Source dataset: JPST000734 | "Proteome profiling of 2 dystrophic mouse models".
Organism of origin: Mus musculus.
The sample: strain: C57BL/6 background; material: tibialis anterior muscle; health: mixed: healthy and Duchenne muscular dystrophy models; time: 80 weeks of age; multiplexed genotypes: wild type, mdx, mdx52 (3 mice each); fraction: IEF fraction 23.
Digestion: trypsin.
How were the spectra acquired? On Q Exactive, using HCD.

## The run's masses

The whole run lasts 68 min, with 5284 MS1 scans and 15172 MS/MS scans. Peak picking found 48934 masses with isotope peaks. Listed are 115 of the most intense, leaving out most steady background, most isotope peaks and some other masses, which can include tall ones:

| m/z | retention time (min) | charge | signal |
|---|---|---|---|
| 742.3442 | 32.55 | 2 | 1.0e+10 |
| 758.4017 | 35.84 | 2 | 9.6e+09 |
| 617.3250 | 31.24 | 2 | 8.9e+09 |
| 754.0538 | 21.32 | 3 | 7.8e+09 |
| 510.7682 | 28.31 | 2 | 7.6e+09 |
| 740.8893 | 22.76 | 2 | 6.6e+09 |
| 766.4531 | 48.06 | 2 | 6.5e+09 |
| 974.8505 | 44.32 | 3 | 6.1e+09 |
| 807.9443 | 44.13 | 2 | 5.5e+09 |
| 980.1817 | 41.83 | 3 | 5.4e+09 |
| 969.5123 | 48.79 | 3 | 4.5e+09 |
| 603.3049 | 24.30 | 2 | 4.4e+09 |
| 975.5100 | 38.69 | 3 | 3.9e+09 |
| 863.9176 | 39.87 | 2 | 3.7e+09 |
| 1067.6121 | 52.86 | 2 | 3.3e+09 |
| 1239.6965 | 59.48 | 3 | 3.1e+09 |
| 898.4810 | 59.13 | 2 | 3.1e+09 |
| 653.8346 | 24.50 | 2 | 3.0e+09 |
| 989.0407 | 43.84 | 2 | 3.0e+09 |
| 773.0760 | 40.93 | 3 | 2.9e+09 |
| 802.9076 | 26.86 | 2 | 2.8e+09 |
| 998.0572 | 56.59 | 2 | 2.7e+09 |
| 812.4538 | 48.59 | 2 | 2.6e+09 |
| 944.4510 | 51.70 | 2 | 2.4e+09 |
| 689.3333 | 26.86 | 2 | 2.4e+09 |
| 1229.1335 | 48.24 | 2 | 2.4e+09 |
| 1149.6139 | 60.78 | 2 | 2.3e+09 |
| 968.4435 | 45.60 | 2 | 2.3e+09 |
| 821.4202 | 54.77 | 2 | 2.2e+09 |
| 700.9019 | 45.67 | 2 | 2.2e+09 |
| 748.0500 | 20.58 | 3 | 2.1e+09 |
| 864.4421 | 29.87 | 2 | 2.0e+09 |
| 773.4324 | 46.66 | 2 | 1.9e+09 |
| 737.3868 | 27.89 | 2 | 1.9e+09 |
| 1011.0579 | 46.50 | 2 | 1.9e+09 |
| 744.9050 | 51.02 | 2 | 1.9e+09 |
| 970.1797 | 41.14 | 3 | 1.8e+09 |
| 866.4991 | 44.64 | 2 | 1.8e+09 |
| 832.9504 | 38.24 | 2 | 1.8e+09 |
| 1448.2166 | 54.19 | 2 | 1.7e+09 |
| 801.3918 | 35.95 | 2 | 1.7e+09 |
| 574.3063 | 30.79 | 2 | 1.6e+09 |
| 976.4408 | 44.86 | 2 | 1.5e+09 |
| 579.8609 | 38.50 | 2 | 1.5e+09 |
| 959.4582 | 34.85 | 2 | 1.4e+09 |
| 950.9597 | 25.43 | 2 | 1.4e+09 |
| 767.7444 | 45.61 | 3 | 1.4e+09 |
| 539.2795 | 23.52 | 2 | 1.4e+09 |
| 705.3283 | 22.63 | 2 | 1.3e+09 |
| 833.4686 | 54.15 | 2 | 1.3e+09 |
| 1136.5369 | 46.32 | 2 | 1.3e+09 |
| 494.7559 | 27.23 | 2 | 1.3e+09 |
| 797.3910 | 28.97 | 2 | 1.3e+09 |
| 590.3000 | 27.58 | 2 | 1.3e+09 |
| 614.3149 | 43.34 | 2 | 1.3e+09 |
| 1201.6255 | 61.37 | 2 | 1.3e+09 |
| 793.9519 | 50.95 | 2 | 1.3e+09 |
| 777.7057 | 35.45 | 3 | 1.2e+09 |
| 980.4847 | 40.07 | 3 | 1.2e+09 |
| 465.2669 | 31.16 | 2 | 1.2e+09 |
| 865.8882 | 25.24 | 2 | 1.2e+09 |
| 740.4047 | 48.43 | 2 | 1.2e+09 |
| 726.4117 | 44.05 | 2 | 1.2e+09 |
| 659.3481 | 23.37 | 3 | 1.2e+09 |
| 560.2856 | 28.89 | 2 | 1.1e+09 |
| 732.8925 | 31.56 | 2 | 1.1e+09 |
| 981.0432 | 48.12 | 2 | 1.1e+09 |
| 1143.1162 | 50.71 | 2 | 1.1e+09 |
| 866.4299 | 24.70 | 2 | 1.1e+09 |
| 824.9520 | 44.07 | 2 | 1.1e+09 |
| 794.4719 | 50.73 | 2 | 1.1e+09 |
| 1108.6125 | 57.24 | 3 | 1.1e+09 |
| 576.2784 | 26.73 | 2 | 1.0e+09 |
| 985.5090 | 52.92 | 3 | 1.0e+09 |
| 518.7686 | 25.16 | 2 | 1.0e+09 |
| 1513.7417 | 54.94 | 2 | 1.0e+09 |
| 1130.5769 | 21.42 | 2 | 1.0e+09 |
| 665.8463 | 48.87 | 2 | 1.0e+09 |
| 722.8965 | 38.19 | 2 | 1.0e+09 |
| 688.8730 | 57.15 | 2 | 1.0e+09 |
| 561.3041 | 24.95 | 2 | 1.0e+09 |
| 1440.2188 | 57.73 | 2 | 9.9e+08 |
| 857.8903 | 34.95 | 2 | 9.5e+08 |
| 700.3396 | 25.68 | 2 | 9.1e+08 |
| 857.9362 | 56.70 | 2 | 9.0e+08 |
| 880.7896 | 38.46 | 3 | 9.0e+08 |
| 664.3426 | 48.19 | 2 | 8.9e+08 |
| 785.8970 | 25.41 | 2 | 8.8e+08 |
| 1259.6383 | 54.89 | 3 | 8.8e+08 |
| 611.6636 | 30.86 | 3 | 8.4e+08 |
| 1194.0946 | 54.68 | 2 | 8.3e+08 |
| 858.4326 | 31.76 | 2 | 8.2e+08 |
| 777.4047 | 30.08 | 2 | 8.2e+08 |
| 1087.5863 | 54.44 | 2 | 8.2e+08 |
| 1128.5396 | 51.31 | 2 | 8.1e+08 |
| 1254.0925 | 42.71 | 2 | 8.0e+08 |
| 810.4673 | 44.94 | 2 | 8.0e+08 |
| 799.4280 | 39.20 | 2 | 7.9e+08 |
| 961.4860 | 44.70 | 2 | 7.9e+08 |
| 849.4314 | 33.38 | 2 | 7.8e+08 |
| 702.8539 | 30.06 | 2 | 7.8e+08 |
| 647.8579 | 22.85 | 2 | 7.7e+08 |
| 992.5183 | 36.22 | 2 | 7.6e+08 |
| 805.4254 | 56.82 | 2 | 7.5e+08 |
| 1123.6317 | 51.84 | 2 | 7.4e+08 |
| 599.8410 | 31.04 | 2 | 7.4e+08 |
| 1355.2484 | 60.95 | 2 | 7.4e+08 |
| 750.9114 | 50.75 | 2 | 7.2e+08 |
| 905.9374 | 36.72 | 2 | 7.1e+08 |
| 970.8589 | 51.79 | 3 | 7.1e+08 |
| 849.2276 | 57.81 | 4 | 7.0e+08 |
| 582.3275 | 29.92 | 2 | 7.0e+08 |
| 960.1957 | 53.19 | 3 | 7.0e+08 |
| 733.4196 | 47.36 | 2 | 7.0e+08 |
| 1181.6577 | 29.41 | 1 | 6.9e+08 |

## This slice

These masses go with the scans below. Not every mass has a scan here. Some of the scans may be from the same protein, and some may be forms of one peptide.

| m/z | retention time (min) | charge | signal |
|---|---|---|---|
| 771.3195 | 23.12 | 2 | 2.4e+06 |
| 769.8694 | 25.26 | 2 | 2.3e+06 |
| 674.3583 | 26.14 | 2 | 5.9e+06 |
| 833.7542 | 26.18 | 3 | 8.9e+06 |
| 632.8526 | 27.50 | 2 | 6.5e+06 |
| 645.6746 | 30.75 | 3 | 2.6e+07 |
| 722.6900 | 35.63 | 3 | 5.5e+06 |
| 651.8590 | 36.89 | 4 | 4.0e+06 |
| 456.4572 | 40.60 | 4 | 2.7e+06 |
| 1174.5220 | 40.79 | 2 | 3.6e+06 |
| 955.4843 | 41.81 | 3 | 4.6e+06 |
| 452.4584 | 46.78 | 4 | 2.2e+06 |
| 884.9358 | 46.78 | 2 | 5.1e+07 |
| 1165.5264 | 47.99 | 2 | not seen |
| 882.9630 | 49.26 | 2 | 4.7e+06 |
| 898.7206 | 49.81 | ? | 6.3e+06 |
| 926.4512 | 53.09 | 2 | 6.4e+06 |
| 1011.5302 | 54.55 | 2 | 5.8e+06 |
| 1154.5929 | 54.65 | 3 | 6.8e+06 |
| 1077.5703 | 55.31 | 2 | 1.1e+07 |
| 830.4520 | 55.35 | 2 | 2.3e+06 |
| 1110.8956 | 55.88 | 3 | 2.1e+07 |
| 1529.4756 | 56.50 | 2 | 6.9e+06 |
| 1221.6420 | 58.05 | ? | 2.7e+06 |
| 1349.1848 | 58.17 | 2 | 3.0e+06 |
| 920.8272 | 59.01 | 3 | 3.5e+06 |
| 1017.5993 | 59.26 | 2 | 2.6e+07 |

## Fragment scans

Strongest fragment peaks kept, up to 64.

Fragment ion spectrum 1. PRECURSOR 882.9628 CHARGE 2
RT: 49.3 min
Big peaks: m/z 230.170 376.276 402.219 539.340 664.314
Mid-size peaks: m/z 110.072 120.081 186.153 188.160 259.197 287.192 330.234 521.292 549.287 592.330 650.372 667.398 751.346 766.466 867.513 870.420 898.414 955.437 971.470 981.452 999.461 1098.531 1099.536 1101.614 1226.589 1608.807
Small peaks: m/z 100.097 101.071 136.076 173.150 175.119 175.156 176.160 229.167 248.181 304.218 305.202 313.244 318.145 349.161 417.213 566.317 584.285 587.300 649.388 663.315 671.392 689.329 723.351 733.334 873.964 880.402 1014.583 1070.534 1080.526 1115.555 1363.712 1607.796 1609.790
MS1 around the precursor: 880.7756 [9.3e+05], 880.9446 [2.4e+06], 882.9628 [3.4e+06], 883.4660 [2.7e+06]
Best candidate: (+229.16)-GDFDSFTVQYK(+229.16) (almost certain)
Source protein: Tenascin XB (Tnxb, A0A5F8MPH8)
Fragment matches:
230.170 → intact tag
664.314 → b4+
402.219 → b2+
376.276 → y1+
539.340 → y2+
667.398 → y3+
981.452 → b7-H2O+
999.461 → b7+
120.081 → Imm-F
751.346 → b5+
898.414 → b6+
287.192 → b1+
1101.614 → y7+
870.420 → a6+
549.287 → b3+
650.372 → y3-NH3+
867.513 → y5+
766.466 → y4+
1226.589 → b9+
259.197 → a1+
521.292 → a3+
1099.536 → b8+ isotope
1098.531 → b8+
971.470 → a7+
733.334 → b5-H2O+
1070.534 → a8+
649.388 → y3-H2O+
1080.526 → b8-H2O+
723.351 → a5+
136.076 → Imm-Y
1363.712 → y9+
873.964 → prec-H2O++
880.402 → b6-H2O+
1014.583 → y6+
101.071 → Imm-Q

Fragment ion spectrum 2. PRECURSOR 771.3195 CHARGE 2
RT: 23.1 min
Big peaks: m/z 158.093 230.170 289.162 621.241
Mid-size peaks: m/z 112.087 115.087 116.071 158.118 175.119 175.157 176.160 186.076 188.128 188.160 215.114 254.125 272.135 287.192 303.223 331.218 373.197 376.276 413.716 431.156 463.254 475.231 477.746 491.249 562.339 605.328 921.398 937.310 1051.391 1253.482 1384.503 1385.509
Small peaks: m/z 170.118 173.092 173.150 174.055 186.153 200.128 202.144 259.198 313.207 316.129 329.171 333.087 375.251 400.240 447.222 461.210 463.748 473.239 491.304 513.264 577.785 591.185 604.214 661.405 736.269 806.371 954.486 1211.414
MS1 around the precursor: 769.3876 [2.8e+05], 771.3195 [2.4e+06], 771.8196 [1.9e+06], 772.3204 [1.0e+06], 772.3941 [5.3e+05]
Best candidate: (+229.16)-TC(+57.02)PW(+31.99)DC(+57.02)GDGGR (highly likely)
Source protein: Tenascin XB (Tnxb, A0A5F8MPH8)
Fragment matches:
289.162 → y3+
230.170 → intact tag
621.241 → y6+
158.093 → y1-NH3+
175.119 → y1+
491.249 → b2+
331.218 → b1+
921.398 → b5+
463.254 → a2+
303.223 → a1+
937.310 → y8-NH3+
272.135 → y3-NH3+
112.087 → Imm-R-NH3
1051.391 → y9+
1253.482 → b8+
215.114 → y2-NH3+
431.156 → int(PW(+31.99)D)
316.129 → int(PW(+31.99))
806.371 → b4+
461.210 → y5+
333.087 → int(DC(+57.02)G)
473.239 → b2-H2O+
736.269 → y7+
604.214 → y6-NH3+
1211.414 → y10+
591.185 → int(C(+57.02)PW(+31.99)D)

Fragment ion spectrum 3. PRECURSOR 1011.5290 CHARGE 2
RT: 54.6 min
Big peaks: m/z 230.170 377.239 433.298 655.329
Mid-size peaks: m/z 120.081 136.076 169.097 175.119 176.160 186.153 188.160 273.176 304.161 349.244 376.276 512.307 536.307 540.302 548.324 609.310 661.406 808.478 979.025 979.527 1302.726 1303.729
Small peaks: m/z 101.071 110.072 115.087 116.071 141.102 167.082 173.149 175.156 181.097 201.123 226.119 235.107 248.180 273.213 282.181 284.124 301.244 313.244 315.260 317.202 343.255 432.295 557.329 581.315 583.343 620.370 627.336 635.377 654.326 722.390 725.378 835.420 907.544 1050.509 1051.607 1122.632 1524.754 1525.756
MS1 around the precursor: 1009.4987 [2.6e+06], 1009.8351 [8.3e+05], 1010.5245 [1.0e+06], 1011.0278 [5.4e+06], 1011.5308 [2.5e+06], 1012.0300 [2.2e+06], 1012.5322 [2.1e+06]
Best candidate: (+229.16)-FYDPM(+15.99)AGSVFLDGK(+229.16) at M+1 (highly likely)
Source protein: ATP-dependent translocase ABCB1 (Abcb1a, P21447) (or a close relative)
Fragment matches:
230.170 → intact tag
655.329 → b3+
433.298 → y2+
377.239 → b1+
376.276 → y1+
349.244 → a1+
540.302 → b2+
512.307 → a2+
1303.729 → y11-CH4SO+ isotope
1302.726 → y11-CH4SO+
120.081 → Imm-F
548.324 → y3+
979.527 → prec-CH4SO++ isotope
808.478 → y5+
661.406 → y4+
136.076 → Imm-Y
979.025 → prec-CH4SO++
627.336 → a3+
1051.607 → y8+
907.544 → y6+
835.420 → b5-CH4SO+
1122.632 → y9+
1525.756 → b12-CH4SO+ isotope
1524.754 → b12-CH4SO+
1050.509 → b8-CH4SO+

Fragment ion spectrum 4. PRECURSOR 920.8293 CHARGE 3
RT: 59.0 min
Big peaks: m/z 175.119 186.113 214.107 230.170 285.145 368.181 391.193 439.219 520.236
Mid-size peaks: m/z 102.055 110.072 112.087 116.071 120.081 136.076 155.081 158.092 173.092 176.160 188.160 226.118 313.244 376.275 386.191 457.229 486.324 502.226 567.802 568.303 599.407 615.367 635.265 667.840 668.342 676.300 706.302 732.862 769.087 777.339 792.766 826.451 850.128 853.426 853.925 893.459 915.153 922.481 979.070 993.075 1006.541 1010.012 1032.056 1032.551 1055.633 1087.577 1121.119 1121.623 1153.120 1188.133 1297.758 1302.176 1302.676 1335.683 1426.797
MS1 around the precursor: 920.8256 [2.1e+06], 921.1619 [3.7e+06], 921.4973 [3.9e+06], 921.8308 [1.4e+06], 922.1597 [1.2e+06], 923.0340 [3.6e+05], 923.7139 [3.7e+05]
Best candidate: (+229.16)-LATALQK(+100.02)LEEAEK(+229.16)AADESER (more likely than not)
Source protein: Tropomyosin alpha-1 chain (Tpm1, P58771) (or a close relative), if the peptide is right
Fragment matches:
230.170 → intact tag
520.236 → y4+
175.119 → y1+
391.193 → y3+
502.226 → y4-H2O+
1121.623 → b16++ isotope
668.342 → y10++ isotope
667.840 → y10++
777.339 → y7+
568.303 → y8++ isotope
158.092 → y1-NH3+
1055.633 → b7+
567.802 → y8++
915.153 → prec-NH3+++
706.302 → y6+
1426.797 → b10+
853.925 → y13++ isotope
1121.119 → b16++
102.055 → Imm-E
635.265 → y5+
1297.758 → b9+
853.426 → y13++
615.367 → int(K(+229.16)AAD)
112.087 → Imm-R-NH3

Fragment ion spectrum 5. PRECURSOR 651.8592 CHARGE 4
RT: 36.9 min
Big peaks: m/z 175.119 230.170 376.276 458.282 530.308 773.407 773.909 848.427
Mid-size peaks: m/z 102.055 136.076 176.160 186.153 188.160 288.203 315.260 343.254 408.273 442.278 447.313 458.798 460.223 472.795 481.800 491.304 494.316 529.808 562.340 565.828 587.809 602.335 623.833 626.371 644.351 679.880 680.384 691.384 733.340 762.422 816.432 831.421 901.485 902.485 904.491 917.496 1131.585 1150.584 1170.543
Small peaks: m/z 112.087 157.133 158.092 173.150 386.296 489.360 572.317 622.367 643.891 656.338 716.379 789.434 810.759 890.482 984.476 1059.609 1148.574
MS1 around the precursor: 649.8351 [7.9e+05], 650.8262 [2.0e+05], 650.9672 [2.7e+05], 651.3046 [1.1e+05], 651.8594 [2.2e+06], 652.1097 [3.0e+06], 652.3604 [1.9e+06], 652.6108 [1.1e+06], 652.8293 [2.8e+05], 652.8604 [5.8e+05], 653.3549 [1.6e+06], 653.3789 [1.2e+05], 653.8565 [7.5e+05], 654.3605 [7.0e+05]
Best candidate: (+229.16)-LDK(+229.16)EN(+0.98)AIDRAEQAEADK(+229.16) (about even) or (+229.16)-LDK(+229.16)EN(+0.98)ALDRAEQAEADK(+229.16) (about even)
The I/L forms fit the peaks equally well.
Source protein: Tropomyosin alpha-1 chain (Tpm1, P58771) (or a close relative)
Fragment matches, assuming the first:
230.170 → intact tag
458.282 → b2+
530.308 → b5++
376.276 → y1+
773.909 → y12++ isotope
773.407 → y12++
343.254 → b1+
562.340 → y3+
623.833 → y9++
315.260 → a1+
472.795 → b4++
762.422 → y5+
491.304 → y2+
565.828 → b6++
691.384 → y4+
1131.585 → y16++
602.335 → int(DK(+229.16)E)
680.384 → b8++ isotope
102.055 → Imm-E
679.880 → b8++
408.273 → b3++
112.087 → Imm-R-NH3
716.379 → y15+++
890.482 → y6+
572.317 → b11+++
1059.609 → b5+
622.367 → b7++

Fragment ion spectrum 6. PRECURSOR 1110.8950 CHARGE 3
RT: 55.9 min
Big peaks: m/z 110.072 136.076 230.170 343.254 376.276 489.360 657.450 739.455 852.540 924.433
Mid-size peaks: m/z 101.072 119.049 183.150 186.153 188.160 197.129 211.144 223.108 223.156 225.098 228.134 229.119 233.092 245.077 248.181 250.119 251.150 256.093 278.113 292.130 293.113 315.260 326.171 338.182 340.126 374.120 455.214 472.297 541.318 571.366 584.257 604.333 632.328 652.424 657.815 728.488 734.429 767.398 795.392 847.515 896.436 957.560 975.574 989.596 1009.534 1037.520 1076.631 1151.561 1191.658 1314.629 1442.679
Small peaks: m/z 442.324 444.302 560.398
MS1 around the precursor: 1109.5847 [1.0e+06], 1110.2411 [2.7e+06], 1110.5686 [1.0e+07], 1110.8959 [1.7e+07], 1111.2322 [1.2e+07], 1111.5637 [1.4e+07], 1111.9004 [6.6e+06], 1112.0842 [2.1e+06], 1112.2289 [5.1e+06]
Best candidate: (+229.16)-IEC(+57.02)YEINYQPLDEELDSHLSYIK(+229.16) at M+1 (almost certain)
Source protein: 6-phosphofructo-2-kinase/fructose-2,6-bisphosphatase 1 (Pfkfb1, P70266)
Fragment matches:
376.276 → y1+
230.170 → intact tag
924.433 → b5+
136.076 → Imm-Y
739.455 → y4+
489.360 → y2+
852.540 → y5+
110.072 → Imm-H
343.254 → b1+
632.328 → b3+
472.297 → b2+
326.171 → int(PLD)
652.424 → y3+
1037.520 → b6+
1151.561 → b7+
795.392 → b4+
315.260 → a1+
225.098 → int(SH)
183.150 → int(PL-CO)
245.077 → int(DE)
250.119 → int(NY-CO)
896.436 → a5+
228.134 → int(IN)
1442.679 → b9+
1076.631 → y7+
584.257 → int(PLDEE)
767.398 → a4+
989.596 → y6+
251.150 → int(HL)
455.214 → int(PLDE)
1314.629 → b8+
604.333 → a3+
374.120 → int(DEE)
229.119 → int(LD)
338.182 → int(SHL)
278.113 → int(NY)
1191.658 → y8+
292.130 → int(YQ)
211.144 → int(PL)
293.113 → int(YE)
223.156 → int(HL-CO)
101.072 → Imm-Q
340.126 → int(DSH)
444.302 → a2+

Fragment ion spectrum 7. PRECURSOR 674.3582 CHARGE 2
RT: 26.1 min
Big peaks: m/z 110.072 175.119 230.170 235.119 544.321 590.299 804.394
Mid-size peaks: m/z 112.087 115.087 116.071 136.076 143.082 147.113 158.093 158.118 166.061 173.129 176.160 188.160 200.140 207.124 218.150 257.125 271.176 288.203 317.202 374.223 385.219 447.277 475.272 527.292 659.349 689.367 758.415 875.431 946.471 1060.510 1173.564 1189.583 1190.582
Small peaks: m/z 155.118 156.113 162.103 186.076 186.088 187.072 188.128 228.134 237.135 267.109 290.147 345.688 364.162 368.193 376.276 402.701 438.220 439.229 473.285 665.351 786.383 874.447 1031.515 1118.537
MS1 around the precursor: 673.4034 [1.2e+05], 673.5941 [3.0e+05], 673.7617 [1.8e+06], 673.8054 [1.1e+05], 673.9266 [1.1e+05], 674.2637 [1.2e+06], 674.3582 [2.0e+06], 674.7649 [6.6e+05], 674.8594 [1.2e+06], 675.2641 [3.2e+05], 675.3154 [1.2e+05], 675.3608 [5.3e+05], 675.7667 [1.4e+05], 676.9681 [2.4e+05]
Best candidate: (+229.16)-SGTDVDAANLR (almost certain)
Source protein: Caspase-3 (Casp3, P70677)
Fragment matches:
544.321 → y5+
590.299 → b4+
804.394 → b6+
230.170 → intact tag
175.119 → y1+
758.415 → y7+
158.093 → y1-NH3+
875.431 → b7+
317.202 → b1+
200.140 → int(NL-CO)
288.203 → y2+
271.176 → y2-NH3+
385.219 → y3-NH3+
1060.510 → b9+
689.367 → b5+
115.087 → int(AA-CO)
257.125 → int(AAN)
112.087 → Imm-R-NH3
946.471 → b8+
475.272 → b3+
374.223 → b2+
659.349 → y6+
143.082 → int(AA)
527.292 → y5-NH3+
447.277 → a3+
1031.515 → y10+
187.072 → int(DA)
186.088 → int(AN)
228.134 → int(NL)
786.383 → b6-H2O+
665.351 → prec-H2O++
473.285 → y4+

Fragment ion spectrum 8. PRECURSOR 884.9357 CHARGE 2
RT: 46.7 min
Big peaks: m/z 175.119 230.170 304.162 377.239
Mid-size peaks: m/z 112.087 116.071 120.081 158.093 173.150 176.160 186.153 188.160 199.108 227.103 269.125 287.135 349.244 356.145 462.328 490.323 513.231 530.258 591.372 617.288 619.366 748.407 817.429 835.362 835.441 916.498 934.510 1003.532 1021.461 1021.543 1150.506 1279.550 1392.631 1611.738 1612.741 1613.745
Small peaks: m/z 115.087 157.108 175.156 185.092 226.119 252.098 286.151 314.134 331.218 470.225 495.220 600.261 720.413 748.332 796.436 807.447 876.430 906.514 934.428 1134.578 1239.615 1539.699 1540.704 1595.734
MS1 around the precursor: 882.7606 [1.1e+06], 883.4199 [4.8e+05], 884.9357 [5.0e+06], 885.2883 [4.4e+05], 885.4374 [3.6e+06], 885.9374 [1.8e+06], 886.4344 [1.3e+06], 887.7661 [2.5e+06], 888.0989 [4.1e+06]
Best candidate: (+229.16)-FLEESVSMSPEER (almost certain)
Source protein: Ubiquitin carboxyl-terminal hydrolase isozyme L3 (Uchl3, Q9JKB1) (or a close relative)
Fragment matches:
230.170 → intact tag
377.239 → b1+
175.119 → y1+
304.162 → y2+
619.366 → b3+
349.244 → a1+
490.323 → b2+
748.407 → b4+
835.441 → b5+
513.231 → y4-NH3+
227.103 → int(PE)
530.258 → y4+
1021.543 → b7+
817.429 → b5-H2O+
1021.461 → y9+
158.093 → y1-NH3+
462.328 → a2+
1003.532 → b7-H2O+
1392.631 → y12+
835.362 → y7+
934.510 → b6+
356.145 → int(PEE)
199.108 → int(PE-CO)
1150.506 → y10+
916.498 → b6-H2O+
1279.550 → y11+
287.135 → y2-NH3+
591.372 → a3+
112.087 → Imm-R-NH3
617.288 → y5+
120.081 → Imm-F
1239.615 → b9+
720.413 → a4+
286.151 → y2-H2O+
876.430 → prec-NH3++
906.514 → a6+
1134.578 → b8-H2O+
157.108 → y1-H2O+
600.261 → y5-NH3+
934.428 → y8+
807.447 → a5+
748.332 → y6+
185.092 → int(SP)
314.134 → int(SPE)

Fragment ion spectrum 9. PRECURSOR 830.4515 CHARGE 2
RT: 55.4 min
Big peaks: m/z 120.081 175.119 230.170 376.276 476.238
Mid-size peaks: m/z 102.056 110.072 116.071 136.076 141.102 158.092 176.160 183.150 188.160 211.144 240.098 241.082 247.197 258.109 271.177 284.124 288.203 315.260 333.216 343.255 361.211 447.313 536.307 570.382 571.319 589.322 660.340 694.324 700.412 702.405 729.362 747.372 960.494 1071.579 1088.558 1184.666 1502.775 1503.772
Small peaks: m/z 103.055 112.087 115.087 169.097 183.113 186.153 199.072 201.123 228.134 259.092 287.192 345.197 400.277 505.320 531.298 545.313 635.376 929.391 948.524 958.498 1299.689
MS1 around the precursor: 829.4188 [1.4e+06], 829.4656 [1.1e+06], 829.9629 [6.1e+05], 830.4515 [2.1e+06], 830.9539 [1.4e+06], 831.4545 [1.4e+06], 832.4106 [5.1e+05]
Best candidate: (+229.16)-MDLLEEQVAGAVR (almost certain)
Source protein: EMILIN-1 (Emilin1, Q99K41)
Fragment matches:
230.170 → intact tag
476.238 → b2+
175.119 → y1+
702.405 → b4+
589.322 → b3+
1184.666 → y11+
700.412 → y7+
361.211 → b1+
960.494 → b6+
333.216 → a1+
1088.558 → b7+
102.056 → Imm-E
158.092 → y1-NH3+
1071.579 → y10+
1299.689 → y12+
958.498 → y9+
228.134 → int(VAG)
112.087 → Imm-R-NH3

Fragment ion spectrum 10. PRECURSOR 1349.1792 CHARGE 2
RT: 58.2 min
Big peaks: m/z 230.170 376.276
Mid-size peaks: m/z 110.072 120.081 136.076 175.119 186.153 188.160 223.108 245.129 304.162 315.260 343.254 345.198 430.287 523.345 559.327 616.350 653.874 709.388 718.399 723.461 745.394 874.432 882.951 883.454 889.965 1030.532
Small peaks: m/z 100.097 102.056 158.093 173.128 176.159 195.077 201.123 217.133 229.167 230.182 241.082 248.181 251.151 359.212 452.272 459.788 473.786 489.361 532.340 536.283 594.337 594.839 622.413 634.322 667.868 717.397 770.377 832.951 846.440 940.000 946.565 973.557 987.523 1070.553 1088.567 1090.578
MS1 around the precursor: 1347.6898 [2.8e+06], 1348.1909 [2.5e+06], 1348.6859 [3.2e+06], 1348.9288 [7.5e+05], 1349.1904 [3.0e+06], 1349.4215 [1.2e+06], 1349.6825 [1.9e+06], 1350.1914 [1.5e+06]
Best candidate: (+229.16)-ISEGEELTVSYIDFLHLSEER at M+2 (highly likely)
Source protein: Histone-lysine N-methyltransferase Smyd1 (Smyd1, P97443)
Fragment matches:
230.170 → intact tag
110.072 → Imm-H
343.254 → b1+
315.260 → a1+
175.119 → y1+
745.394 → b5+
120.081 → Imm-F
1030.532 → y8+
874.432 → b6+
136.076 → Imm-Y
304.162 → y2+
430.287 → b2+
559.327 → b3+
718.399 → a5+ isotope
616.350 → b4+
846.440 → a6+
987.523 → b7+
1070.553 → b8-H2O+
770.377 → y6+
717.397 → a5+
102.056 → Imm-E
158.093 → y1-NH3+
1088.567 → b8+

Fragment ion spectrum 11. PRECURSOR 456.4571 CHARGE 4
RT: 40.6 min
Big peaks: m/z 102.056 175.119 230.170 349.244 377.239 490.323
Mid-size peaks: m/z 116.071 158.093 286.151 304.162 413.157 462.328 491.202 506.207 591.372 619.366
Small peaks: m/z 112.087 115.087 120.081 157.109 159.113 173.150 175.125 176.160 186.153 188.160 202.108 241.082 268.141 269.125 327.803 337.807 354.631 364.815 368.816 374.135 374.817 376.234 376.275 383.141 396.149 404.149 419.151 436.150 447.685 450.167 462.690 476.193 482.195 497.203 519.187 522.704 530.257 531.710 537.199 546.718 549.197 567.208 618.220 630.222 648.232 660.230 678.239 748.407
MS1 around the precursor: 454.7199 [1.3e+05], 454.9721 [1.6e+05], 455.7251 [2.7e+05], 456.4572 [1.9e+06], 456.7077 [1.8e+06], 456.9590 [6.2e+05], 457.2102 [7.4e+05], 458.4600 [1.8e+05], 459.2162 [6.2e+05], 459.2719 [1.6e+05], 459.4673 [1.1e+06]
Relative to scan 8, the neutral mass is about 53.94 Da heavier. The peaks in common include scan 8's b1+, b2+, b3+, b4+, y1+ and y2+.
Best candidate: (+229.16)-FLEESVSM(+15.99)SPEER and a calcium ion in place of two protons (+37.947 Da), position not fixed by the fragments (highly likely)
Source protein: Ubiquitin carboxyl-terminal hydrolase isozyme L3 (Uchl3, Q9JKB1) (or a close relative)
Fragment matches:
377.239 → b1+
230.170 → intact tag
490.323 → b2+
102.056 → Imm-E
175.119 → y1+
349.244 → a1+
286.151 → y2-H2O+
619.366 → b3+
304.162 → y2+
462.328 → a2+
591.372 → a3+
158.093 → y1-NH3+
112.087 → Imm-R-NH3
157.109 → y1-H2O+
120.081 → Imm-F
748.407 → b4+
436.150 → y7-H2O++

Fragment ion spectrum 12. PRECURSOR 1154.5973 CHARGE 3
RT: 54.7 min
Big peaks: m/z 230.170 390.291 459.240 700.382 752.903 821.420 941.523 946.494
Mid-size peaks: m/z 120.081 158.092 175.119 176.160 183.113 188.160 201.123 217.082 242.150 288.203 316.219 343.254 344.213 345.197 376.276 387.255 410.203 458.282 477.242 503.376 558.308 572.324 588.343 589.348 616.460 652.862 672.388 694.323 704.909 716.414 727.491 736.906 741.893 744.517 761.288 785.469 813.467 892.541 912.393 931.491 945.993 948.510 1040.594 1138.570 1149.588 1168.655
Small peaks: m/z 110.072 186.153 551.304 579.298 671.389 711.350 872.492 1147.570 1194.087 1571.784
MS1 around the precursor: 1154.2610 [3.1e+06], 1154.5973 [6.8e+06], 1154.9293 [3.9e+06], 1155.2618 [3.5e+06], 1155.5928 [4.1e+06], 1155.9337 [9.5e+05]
Best candidate: (+229.16)-NDLQLQVQSEADSLADAEERC(+57.02)EQLIK(+229.16) at M+1 (almost certain)
Source protein: Myosin-8 (Myh8, P13542)
Fragment matches:
459.240 → b2+
230.170 → intact tag
700.382 → b4+
752.903 → y10++
946.494 → y14++ isotope
941.523 → b6+
572.324 → b3+
945.993 → y14++
652.862 → y8++
344.213 → b1+
376.276 → y1+
813.467 → b5+
672.388 → a4+
1040.594 → b7+
588.343 → y7++
316.219 → a1+
1168.655 → b8+
785.469 → a5+

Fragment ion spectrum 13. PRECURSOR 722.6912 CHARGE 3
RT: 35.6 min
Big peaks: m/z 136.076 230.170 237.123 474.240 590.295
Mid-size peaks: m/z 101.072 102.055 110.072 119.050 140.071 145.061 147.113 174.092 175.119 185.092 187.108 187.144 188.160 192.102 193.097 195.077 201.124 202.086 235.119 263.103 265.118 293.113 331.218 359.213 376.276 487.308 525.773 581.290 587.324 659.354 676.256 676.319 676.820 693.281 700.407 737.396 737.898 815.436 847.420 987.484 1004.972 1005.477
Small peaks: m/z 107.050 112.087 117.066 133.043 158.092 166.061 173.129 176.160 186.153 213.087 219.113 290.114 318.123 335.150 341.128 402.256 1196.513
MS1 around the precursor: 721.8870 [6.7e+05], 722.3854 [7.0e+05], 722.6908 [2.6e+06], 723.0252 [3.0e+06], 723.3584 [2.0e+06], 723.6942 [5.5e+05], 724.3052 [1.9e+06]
Best candidate: (+229.16)-EDILDGDEK(+229.16)PTC(+57.02)C(+57.02)R (almost certain)
Source protein: Ubiquitin carboxyl-terminal hydrolase 2 (Usp2, O88623)
Fragment matches:
230.170 → intact tag
474.240 → b2+
590.295 → y7++
815.436 → b5+
676.820 → y9++ isotope
676.319 → y9++
587.324 → b3+
693.281 → y5+
359.213 → b1+
987.484 → b7+
175.119 → y1+
525.773 → y6++
331.218 → a1+
700.407 → b4+
737.898 → b9++ isotope
102.055 → Imm-E
581.290 → y7-H2O++
737.396 → b9++
676.256 → y5-NH3+
659.354 → int(GDEK(+229.16))
133.043 → Imm-C(cam)
158.092 → y1-NH3+
335.150 → y2+
318.123 → y2-NH3+
112.087 → Imm-R-NH3

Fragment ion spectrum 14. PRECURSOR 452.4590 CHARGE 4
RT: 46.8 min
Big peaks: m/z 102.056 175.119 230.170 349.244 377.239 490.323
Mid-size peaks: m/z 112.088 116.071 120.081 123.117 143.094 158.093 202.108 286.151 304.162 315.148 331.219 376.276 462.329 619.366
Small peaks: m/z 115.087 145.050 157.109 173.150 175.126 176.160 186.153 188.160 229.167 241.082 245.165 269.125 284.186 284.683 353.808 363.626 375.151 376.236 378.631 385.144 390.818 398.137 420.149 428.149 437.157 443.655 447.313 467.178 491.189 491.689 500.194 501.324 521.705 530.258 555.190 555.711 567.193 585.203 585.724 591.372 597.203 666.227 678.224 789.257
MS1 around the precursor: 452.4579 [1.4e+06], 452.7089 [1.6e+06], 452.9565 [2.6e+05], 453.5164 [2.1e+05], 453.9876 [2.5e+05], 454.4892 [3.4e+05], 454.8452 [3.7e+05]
Relative to scan 11, the neutral mass is about 15.99 Da lighter. The peaks in common include scan 11's b1+, b2+, b3+, y1+ and y2+.
Best candidate: (+229.16)-FLEESVSMSPEER and a calcium ion in place of two protons (+37.947 Da), position not fixed by the fragments (highly likely)
Source protein: Ubiquitin carboxyl-terminal hydrolase isozyme L3 (Uchl3, Q9JKB1) (or a close relative)
Fragment matches:
377.239 → b1+
230.170 → intact tag
175.119 → y1+
349.244 → a1+
102.056 → Imm-E
490.323 → b2+
286.151 → y2-H2O+
304.162 → y2+
619.366 → b3+
462.329 → a2+
120.081 → Imm-F
158.093 → y1-NH3+
112.088 → Imm-R-NH3
591.372 → a3+
428.149 → y7-H2O++
585.724 → y10-H2O++
157.109 → y1-H2O+
437.157 → y7++

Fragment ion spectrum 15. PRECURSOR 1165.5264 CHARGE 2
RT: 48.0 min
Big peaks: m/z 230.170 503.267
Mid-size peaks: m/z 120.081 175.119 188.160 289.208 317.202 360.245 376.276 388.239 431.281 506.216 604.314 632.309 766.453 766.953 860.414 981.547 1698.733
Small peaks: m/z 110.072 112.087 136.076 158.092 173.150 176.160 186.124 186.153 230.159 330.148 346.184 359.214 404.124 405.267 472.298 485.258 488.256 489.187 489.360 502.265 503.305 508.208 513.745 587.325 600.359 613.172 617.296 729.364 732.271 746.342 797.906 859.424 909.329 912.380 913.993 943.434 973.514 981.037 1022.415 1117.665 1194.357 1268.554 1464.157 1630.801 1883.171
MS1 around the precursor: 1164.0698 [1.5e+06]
Best candidate: (+229.16)-SADEPMTTFVLC(+57.02)NEC(+57.02)GNR (almost certain)
Source protein: Transcription elongation factor A protein 3 (Tcea3, P23881)
Fragment matches:
503.267 → b3+
230.170 → intact tag
632.309 → b4+
317.202 → b1+
388.239 → b2+
604.314 → a4+
289.208 → a1+
175.119 → y1+
360.245 → a2+
506.216 → y4+
120.081 → Imm-F
1698.733 → y14+
729.364 → b5+
346.184 → y3+
489.187 → y4-NH3+
1022.415 → y8+
1268.554 → y10+
330.148 → int(PMT)
485.258 → b3-H2O+
732.271 → y6-NH3+
909.329 → y7+
158.092 → y1-NH3+
112.087 → Imm-R-NH3
943.434 → b7-H2O+
404.124 → int(C(+57.02)NE)

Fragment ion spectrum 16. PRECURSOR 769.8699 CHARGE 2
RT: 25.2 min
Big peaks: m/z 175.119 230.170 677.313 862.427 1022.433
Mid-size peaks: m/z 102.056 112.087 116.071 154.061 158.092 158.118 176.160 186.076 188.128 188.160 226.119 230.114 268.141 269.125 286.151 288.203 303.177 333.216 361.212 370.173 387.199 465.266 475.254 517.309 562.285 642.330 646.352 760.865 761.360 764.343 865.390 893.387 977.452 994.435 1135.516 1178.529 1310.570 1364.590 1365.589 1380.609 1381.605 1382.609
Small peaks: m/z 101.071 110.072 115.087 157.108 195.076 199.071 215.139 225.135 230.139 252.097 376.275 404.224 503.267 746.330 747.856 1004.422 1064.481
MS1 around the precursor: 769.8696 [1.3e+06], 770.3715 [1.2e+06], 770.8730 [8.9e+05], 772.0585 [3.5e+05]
Best candidate: (+229.16)-MNSDSEELTQR (almost certain)
Source protein: Utrophin (Utrn, E9Q6R7)
Fragment matches:
230.170 → intact tag
175.119 → y1+
677.313 → b4+
862.427 → y7+
1022.433 → b7+
893.387 → b6+
361.212 → b1+
517.309 → y4+
646.352 → y5+
475.254 → b2+
333.216 → a1+
102.056 → Imm-E
761.360 → prec-NH3++
230.114 → int(TQ)
158.092 → y1-NH3+
764.343 → b5+
1135.516 → b8+
865.390 → a6+
286.151 → y2-NH3+
112.087 → Imm-R-NH3
387.199 → y3-NH3+
994.435 → a7+
562.285 → b3+
303.177 → y2+
1178.529 → y10+
760.865 → prec-H2O++
977.452 → y8+
101.071 → Imm-Q
746.330 → b5-H2O+
1064.481 → y9+
157.108 → y1-H2O+
404.224 → y3+
1004.422 → b7-H2O+
215.139 → int(LT)

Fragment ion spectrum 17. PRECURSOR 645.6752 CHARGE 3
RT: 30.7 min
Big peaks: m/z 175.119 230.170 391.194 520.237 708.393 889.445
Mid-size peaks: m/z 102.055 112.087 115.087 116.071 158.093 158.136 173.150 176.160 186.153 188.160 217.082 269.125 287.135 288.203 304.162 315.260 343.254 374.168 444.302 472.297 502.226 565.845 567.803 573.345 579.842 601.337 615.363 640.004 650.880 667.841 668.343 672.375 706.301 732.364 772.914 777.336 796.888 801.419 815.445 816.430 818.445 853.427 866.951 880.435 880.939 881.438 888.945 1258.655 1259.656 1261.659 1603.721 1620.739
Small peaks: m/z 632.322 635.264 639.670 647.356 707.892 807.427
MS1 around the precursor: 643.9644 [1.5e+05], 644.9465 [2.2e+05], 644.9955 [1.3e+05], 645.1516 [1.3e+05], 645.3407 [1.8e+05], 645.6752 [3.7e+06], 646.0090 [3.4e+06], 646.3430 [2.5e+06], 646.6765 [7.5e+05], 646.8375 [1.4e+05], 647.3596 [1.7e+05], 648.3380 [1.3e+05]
Best candidate: (+229.16)-LEEAEK(+229.16)AADESER (almost certain)
Source protein: Tropomyosin alpha-1 chain (Tpm1, P58771) (or a close relative)
Fragment matches:
230.170 → intact tag
175.119 → y1+
520.237 → y4+
708.393 → b9++
391.194 → y3+
472.297 → b2+
343.254 → b1+
615.363 → b7++
601.337 → b3+
579.842 → b6++
304.162 → y2+
315.260 → a1+
158.093 → y1-NH3+
567.803 → y8++
502.226 → y4-H2O+
672.375 → b4+
801.419 → b5+
772.914 → b10++
668.343 → y10++ isotope
112.087 → Imm-R-NH3
650.880 → b8++
102.055 → Imm-E
667.841 → y10++
816.430 → b11++
573.345 → a3+
777.336 → y7+
217.082 → int(ES)
444.302 → a2+
796.888 → y12++
706.301 → y6+
287.135 → y2-NH3+
732.364 → y11++
640.004 → prec-NH3+++
374.168 → y3-NH3+
635.264 → y5+
632.322 → y9++
807.427 → b11-H2O++
639.670 → prec-H2O+++

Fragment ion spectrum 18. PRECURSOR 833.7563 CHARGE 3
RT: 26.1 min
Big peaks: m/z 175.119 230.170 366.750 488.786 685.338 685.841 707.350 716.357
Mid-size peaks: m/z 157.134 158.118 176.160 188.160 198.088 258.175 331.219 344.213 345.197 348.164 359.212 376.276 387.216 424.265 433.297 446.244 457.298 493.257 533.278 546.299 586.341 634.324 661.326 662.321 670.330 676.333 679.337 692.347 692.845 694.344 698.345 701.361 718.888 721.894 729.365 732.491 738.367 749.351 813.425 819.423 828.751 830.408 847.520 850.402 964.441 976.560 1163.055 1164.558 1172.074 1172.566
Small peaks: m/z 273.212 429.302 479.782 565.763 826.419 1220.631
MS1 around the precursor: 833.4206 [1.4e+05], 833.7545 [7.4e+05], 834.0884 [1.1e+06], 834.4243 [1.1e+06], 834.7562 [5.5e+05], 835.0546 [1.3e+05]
Best candidate: (+229.16)-ESSESTNTTIEDEDTK(+229.16)VR (almost certain)
Source protein: Calcium/calmodulin-dependent protein kinase type II subunit alpha (Camk2a, P11798)
Fragment matches:
230.170 → intact tag
175.119 → y1+
366.750 → y4++
488.786 → y6++
685.338 → y16+++
359.212 → b1+
662.321 → b4+
732.491 → y4+
749.351 → b5+
331.219 → a1+
446.244 → b2+
964.441 → b7+
533.278 → b3+
546.299 → y7++
847.520 → y5+
976.560 → y6+
424.265 → y5++
850.402 → b6+
634.324 → a4+
1220.631 → y8+
479.782 → y6-H2O++

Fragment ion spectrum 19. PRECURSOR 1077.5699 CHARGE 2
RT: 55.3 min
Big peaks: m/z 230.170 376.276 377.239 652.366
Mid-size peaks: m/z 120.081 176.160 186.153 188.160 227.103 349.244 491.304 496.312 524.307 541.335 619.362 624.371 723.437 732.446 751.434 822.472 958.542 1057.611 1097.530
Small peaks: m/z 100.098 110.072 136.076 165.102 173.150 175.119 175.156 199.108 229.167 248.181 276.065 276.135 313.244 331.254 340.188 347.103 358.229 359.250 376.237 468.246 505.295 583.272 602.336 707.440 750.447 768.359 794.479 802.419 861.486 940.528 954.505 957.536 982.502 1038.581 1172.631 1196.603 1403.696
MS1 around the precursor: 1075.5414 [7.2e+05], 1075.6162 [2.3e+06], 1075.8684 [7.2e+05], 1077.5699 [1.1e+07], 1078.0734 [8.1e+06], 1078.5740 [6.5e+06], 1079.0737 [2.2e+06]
Best candidate: (+229.16)-FFQVAC(+57.02)DVPELQDK(+229.16) (almost certain)
Source protein: Ras GTPase-activating-like protein IQGAP1 (Iqgap1, Q9JKF1)
Fragment matches:
230.170 → intact tag
376.276 → y1+
652.366 → b3+
377.239 → b1+
958.542 → y6+
524.307 → b2+
1097.530 → b7+
349.244 → a1+
751.434 → b4+
491.304 → y2+
624.371 → a3+
496.312 → a2+
732.446 → y4+
822.472 → b5+
619.362 → y3+
120.081 → Imm-F
723.437 → a4+
1057.611 → y7+
227.103 → int(PE)
1196.603 → b8+
276.135 → int(FQ)
1403.696 → y10+
861.486 → y5+
602.336 → y3-NH3+
982.502 → b6+
583.272 → int(PELQD)
1172.631 → y8+
347.103 → int(AC(+57.02)D)
340.188 → int(PEL)
276.065 → int(C(+57.02)D)
199.108 → int(PE-CO)
940.528 → y6-H2O+
359.250 → y1-NH3+
794.479 → a5+
468.246 → int(PELQ)
954.505 → a6+

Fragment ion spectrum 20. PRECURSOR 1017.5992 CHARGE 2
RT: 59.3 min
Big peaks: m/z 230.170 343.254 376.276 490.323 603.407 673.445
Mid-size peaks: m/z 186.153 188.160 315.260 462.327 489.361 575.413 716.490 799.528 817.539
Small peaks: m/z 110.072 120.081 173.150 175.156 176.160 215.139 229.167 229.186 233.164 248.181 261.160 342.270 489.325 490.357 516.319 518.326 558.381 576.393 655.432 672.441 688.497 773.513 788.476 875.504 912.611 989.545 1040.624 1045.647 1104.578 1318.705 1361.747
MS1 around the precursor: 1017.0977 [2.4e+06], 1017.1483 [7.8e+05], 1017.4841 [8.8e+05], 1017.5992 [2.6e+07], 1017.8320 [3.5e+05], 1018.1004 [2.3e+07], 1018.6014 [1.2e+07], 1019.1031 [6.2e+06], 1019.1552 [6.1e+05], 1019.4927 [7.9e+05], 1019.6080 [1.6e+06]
Best candidate: (+229.16)-IFLITLDNSDPSLK(+229.16) (almost certain)
Source protein: Ubiquitin conjugation factor E4 (Ube4a, G3X9Y5)
Fragment matches:
673.445 → y4+
230.170 → intact tag
490.323 → b2+
603.407 → b3+
343.254 → b1+
376.276 → y1+
315.260 → a1+
716.490 → b4+
489.361 → y2+
817.539 → b5+
575.413 → a3+
462.327 → a2+
799.528 → b5-H2O+
655.432 → y4-H2O+
1045.647 → b7+
989.545 → y7+
576.393 → y3+
120.081 → Imm-F
1361.747 → b10+
1318.705 → y10+
688.497 → a4+
261.160 → int(FL)
912.611 → b6-H2O+
233.164 → int(FL-CO)
1104.578 → y8+
788.476 → y5+
215.139 → int(IT)
875.504 → y6+
558.381 → y3-H2O+

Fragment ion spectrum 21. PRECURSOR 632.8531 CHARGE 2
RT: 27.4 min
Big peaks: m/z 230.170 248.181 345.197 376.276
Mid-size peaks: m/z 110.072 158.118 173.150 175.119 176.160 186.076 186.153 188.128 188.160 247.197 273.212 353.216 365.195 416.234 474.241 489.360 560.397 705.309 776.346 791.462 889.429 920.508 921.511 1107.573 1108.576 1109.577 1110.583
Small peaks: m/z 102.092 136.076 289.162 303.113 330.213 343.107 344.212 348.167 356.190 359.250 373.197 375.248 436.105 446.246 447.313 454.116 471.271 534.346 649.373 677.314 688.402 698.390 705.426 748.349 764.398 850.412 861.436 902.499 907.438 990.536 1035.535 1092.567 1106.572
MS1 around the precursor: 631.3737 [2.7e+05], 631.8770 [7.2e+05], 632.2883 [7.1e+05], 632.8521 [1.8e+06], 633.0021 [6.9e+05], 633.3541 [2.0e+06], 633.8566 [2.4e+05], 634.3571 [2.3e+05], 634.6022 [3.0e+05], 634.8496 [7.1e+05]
Best candidate: (+229.16)-N(+0.98)EC(+57.02)AAIK(+229.16) (almost certain)
Source protein: Histone-lysine N-methyltransferase Smyd1 (Smyd1, P97443)
Fragment matches:
345.197 → b1+
230.170 → intact tag
376.276 → y1+
920.508 → y6+
489.360 → y2+
776.346 → b5+
560.397 → y3+
474.241 → b2+
705.309 → b4+
889.429 → b6+
791.462 → y5+
748.349 → a5+
902.499 → y6-H2O+
303.113 → int(C(+57.02)AA)
677.314 → a4+
446.246 → a2+
359.250 → y1-NH3+
861.436 → a6+

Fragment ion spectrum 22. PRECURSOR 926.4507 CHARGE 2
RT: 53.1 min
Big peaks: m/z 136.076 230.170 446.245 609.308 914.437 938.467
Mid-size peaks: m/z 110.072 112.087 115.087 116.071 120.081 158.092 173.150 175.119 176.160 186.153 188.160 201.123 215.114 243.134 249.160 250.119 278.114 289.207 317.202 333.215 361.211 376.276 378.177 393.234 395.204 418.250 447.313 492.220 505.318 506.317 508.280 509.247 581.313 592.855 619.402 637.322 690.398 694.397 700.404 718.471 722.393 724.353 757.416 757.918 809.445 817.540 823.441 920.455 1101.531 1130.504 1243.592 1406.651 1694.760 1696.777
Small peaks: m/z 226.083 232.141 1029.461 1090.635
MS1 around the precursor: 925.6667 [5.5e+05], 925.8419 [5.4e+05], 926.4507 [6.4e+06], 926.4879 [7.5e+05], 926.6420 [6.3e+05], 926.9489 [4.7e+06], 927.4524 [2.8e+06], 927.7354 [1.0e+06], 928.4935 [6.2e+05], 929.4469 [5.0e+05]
Best candidate: (+229.16)-SEYLTDYLENYGR (almost certain)
Source protein: Ubiquitin carboxyl-terminal hydrolase 2 (Usp2, O88623)
Fragment matches:
230.170 → intact tag
446.245 → b2+
914.437 → y7+
938.467 → b6+
136.076 → Imm-Y
609.308 → b3+
509.247 → y4+
317.202 → b1+
418.250 → a2+
175.119 → y1+
581.313 → a3+
289.207 → a1+
722.393 → b4+
158.092 → y1-NH3+
1101.531 → b7+
492.220 → y4-NH3+
250.119 → int(NY-CO)
823.441 → b5+
395.204 → y3+
378.177 → y3-NH3+
215.114 → y2-NH3+
694.397 → a4+
243.134 → int(LE)
112.087 → Imm-R-NH3
1130.504 → y9+
278.114 → int(NY)
1406.651 → y11+
1243.592 → y10+
920.455 → b6-H2O+
232.141 → y2+
1029.461 → y8+

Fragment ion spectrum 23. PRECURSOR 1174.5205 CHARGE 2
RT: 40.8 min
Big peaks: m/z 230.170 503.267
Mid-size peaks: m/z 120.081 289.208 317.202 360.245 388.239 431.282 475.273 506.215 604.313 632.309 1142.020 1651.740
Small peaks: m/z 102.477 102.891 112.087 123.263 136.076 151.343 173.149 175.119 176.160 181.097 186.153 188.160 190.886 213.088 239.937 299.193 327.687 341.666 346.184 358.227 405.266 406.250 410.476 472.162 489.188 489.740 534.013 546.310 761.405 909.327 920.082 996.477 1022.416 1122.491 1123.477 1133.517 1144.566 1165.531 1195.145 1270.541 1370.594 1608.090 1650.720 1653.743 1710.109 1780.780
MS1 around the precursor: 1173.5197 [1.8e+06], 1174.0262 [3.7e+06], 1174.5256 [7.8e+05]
Best candidate: (+229.16)-SADEPM(+15.99)TTFVLC(+57.02)NEC(+57.02)GNR at M+2 (highly likely) or (+229.16)-SADEP(+15.99)MTTFVLC(+57.02)NEC(+57.02)GNR at M+2 (less likely)
The fragments leave the site open.
Source protein: Transcription elongation factor A protein 3 (Tcea3, P23881)
Fragment matches, assuming the first:
503.267 → b3+
230.170 → intact tag
632.309 → b4+
317.202 → b1+
604.313 → a4+
388.239 → b2+
289.208 → a1+
506.215 → y4+
360.245 → a2+
475.273 → a3+
120.081 → Imm-F
175.119 → y1+
1022.416 → y8+
346.184 → y3+
909.327 → y7+
112.087 → Imm-R-NH3
489.188 → y4-NH3+

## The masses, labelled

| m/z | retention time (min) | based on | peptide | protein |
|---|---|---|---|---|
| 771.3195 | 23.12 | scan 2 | (+229.16)-TC(+57.02)PW(+31.99)DC(+57.02)GDGGR | Tnxb |
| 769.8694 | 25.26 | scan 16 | (+229.16)-MNSDSEELTQR | Utrn |
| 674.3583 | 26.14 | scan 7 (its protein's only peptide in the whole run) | (+229.16)-SGTDVDAANLR | Casp3 (rests on one peptide) |
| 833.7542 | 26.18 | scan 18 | (+229.16)-ESSESTNTTIEDEDTK(+229.16)VR | Camk2a |
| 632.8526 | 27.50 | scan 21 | (+229.16)-N(+0.98)EC(+57.02)AAIK(+229.16) | Smyd1 |
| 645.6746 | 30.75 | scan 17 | (+229.16)-LEEAEK(+229.16)AADESER | Tpm1 (or a close relative) |
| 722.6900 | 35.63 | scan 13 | (+229.16)-EDILDGDEK(+229.16)PTC(+57.02)C(+57.02)R | Usp2 |
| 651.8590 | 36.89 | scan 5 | (+229.16)-LDK(+229.16)EN(+0.98)AIDRAEQAEADK(+229.16) (I or L uncertain) | Tpm1 (or a close relative) |
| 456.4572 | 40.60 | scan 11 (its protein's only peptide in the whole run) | (+229.16)-FLEESVSM(+15.99)SPEER plus a calcium ion in place of two protons (+37.947 Da), site not determined | Uchl3 (or a close relative) (rests on one peptide) |
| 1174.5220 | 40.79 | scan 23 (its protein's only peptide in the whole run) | (+229.16)-SADEPM(+15.99)TTFVLC(+57.02)NEC(+57.02)GNR at M+2 (site uncertain) | Tcea3 (rests on one peptide) |
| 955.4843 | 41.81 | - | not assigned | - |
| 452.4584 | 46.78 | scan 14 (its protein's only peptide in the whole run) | (+229.16)-FLEESVSMSPEER + a calcium ion in place of two protons (+37.947 Da) (site open) | Uchl3 (or a close relative) (rests on one peptide) |
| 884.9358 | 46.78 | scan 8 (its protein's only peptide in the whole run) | (+229.16)-FLEESVSMSPEER | Uchl3 (or a close relative) (rests on one peptide) |
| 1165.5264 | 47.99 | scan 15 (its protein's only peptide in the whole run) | (+229.16)-SADEPMTTFVLC(+57.02)NEC(+57.02)GNR | Tcea3 (rests on one peptide) |
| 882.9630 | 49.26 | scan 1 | (+229.16)-GDFDSFTVQYK(+229.16) | Tnxb |
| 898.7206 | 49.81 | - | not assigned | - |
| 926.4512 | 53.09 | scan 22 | (+229.16)-SEYLTDYLENYGR | Usp2 |
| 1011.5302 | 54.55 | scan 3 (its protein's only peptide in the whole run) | (+229.16)-FYDPM(+15.99)AGSVFLDGK(+229.16) at M+1 | Abcb1a (or a close relative) (rests on one peptide) |
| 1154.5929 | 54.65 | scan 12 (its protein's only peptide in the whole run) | (+229.16)-NDLQLQVQSEADSLADAEERC(+57.02)EQLIK(+229.16) at M+1 | Myh8 (rests on one peptide) |
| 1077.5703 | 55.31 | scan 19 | (+229.16)-FFQVAC(+57.02)DVPELQDK(+229.16) | Iqgap1 |
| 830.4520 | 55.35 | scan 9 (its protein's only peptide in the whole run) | (+229.16)-MDLLEEQVAGAVR | Emilin1 (rests on one peptide) |
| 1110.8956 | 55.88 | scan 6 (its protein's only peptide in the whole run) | (+229.16)-IEC(+57.02)YEINYQPLDEELDSHLSYIK(+229.16) at M+1 | Pfkfb1 (rests on one peptide) |
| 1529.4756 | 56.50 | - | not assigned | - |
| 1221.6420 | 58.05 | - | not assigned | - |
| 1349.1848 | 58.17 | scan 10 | (+229.16)-ISEGEELTVSYIDFLHLSEER at M+2 | Smyd1 |
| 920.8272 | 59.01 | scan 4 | (+229.16)-LATALQK(+100.02)LEEAEK(+229.16)AADESER (uncertain) | Tpm1 (or a close relative), if the peptide is right |
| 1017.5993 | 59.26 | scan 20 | (+229.16)-IFLITLDNSDPSLK(+229.16) | Ube4a |

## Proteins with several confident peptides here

- Scans 1 and 2: 2 peptides of Tenascin XB (Tnxb, A0A5F8MPH8). These scans cover residues 328-338 and 1728-1738 of its 4356 residues.
- Scans 5 and 17: 2 peptides of Tropomyosin alpha-1 chain (Tpm1, P58771). These scans cover residues 13-29 and 113-125 of its 284 residues. Each could also come from a close relative. Scan 4 may belong here too.
- Scans 10 and 21: 2 peptides of Histone-lysine N-methyltransferase Smyd1 (Smyd1, P97443). These scans cover residues 88-94 and 242-262 of its 490 residues.
- Scans 13 and 22: 2 peptides of Ubiquitin carboxyl-terminal hydrolase 2 (Usp2, O88623). These scans cover residues 205-217 and 479-492 of its 619 residues.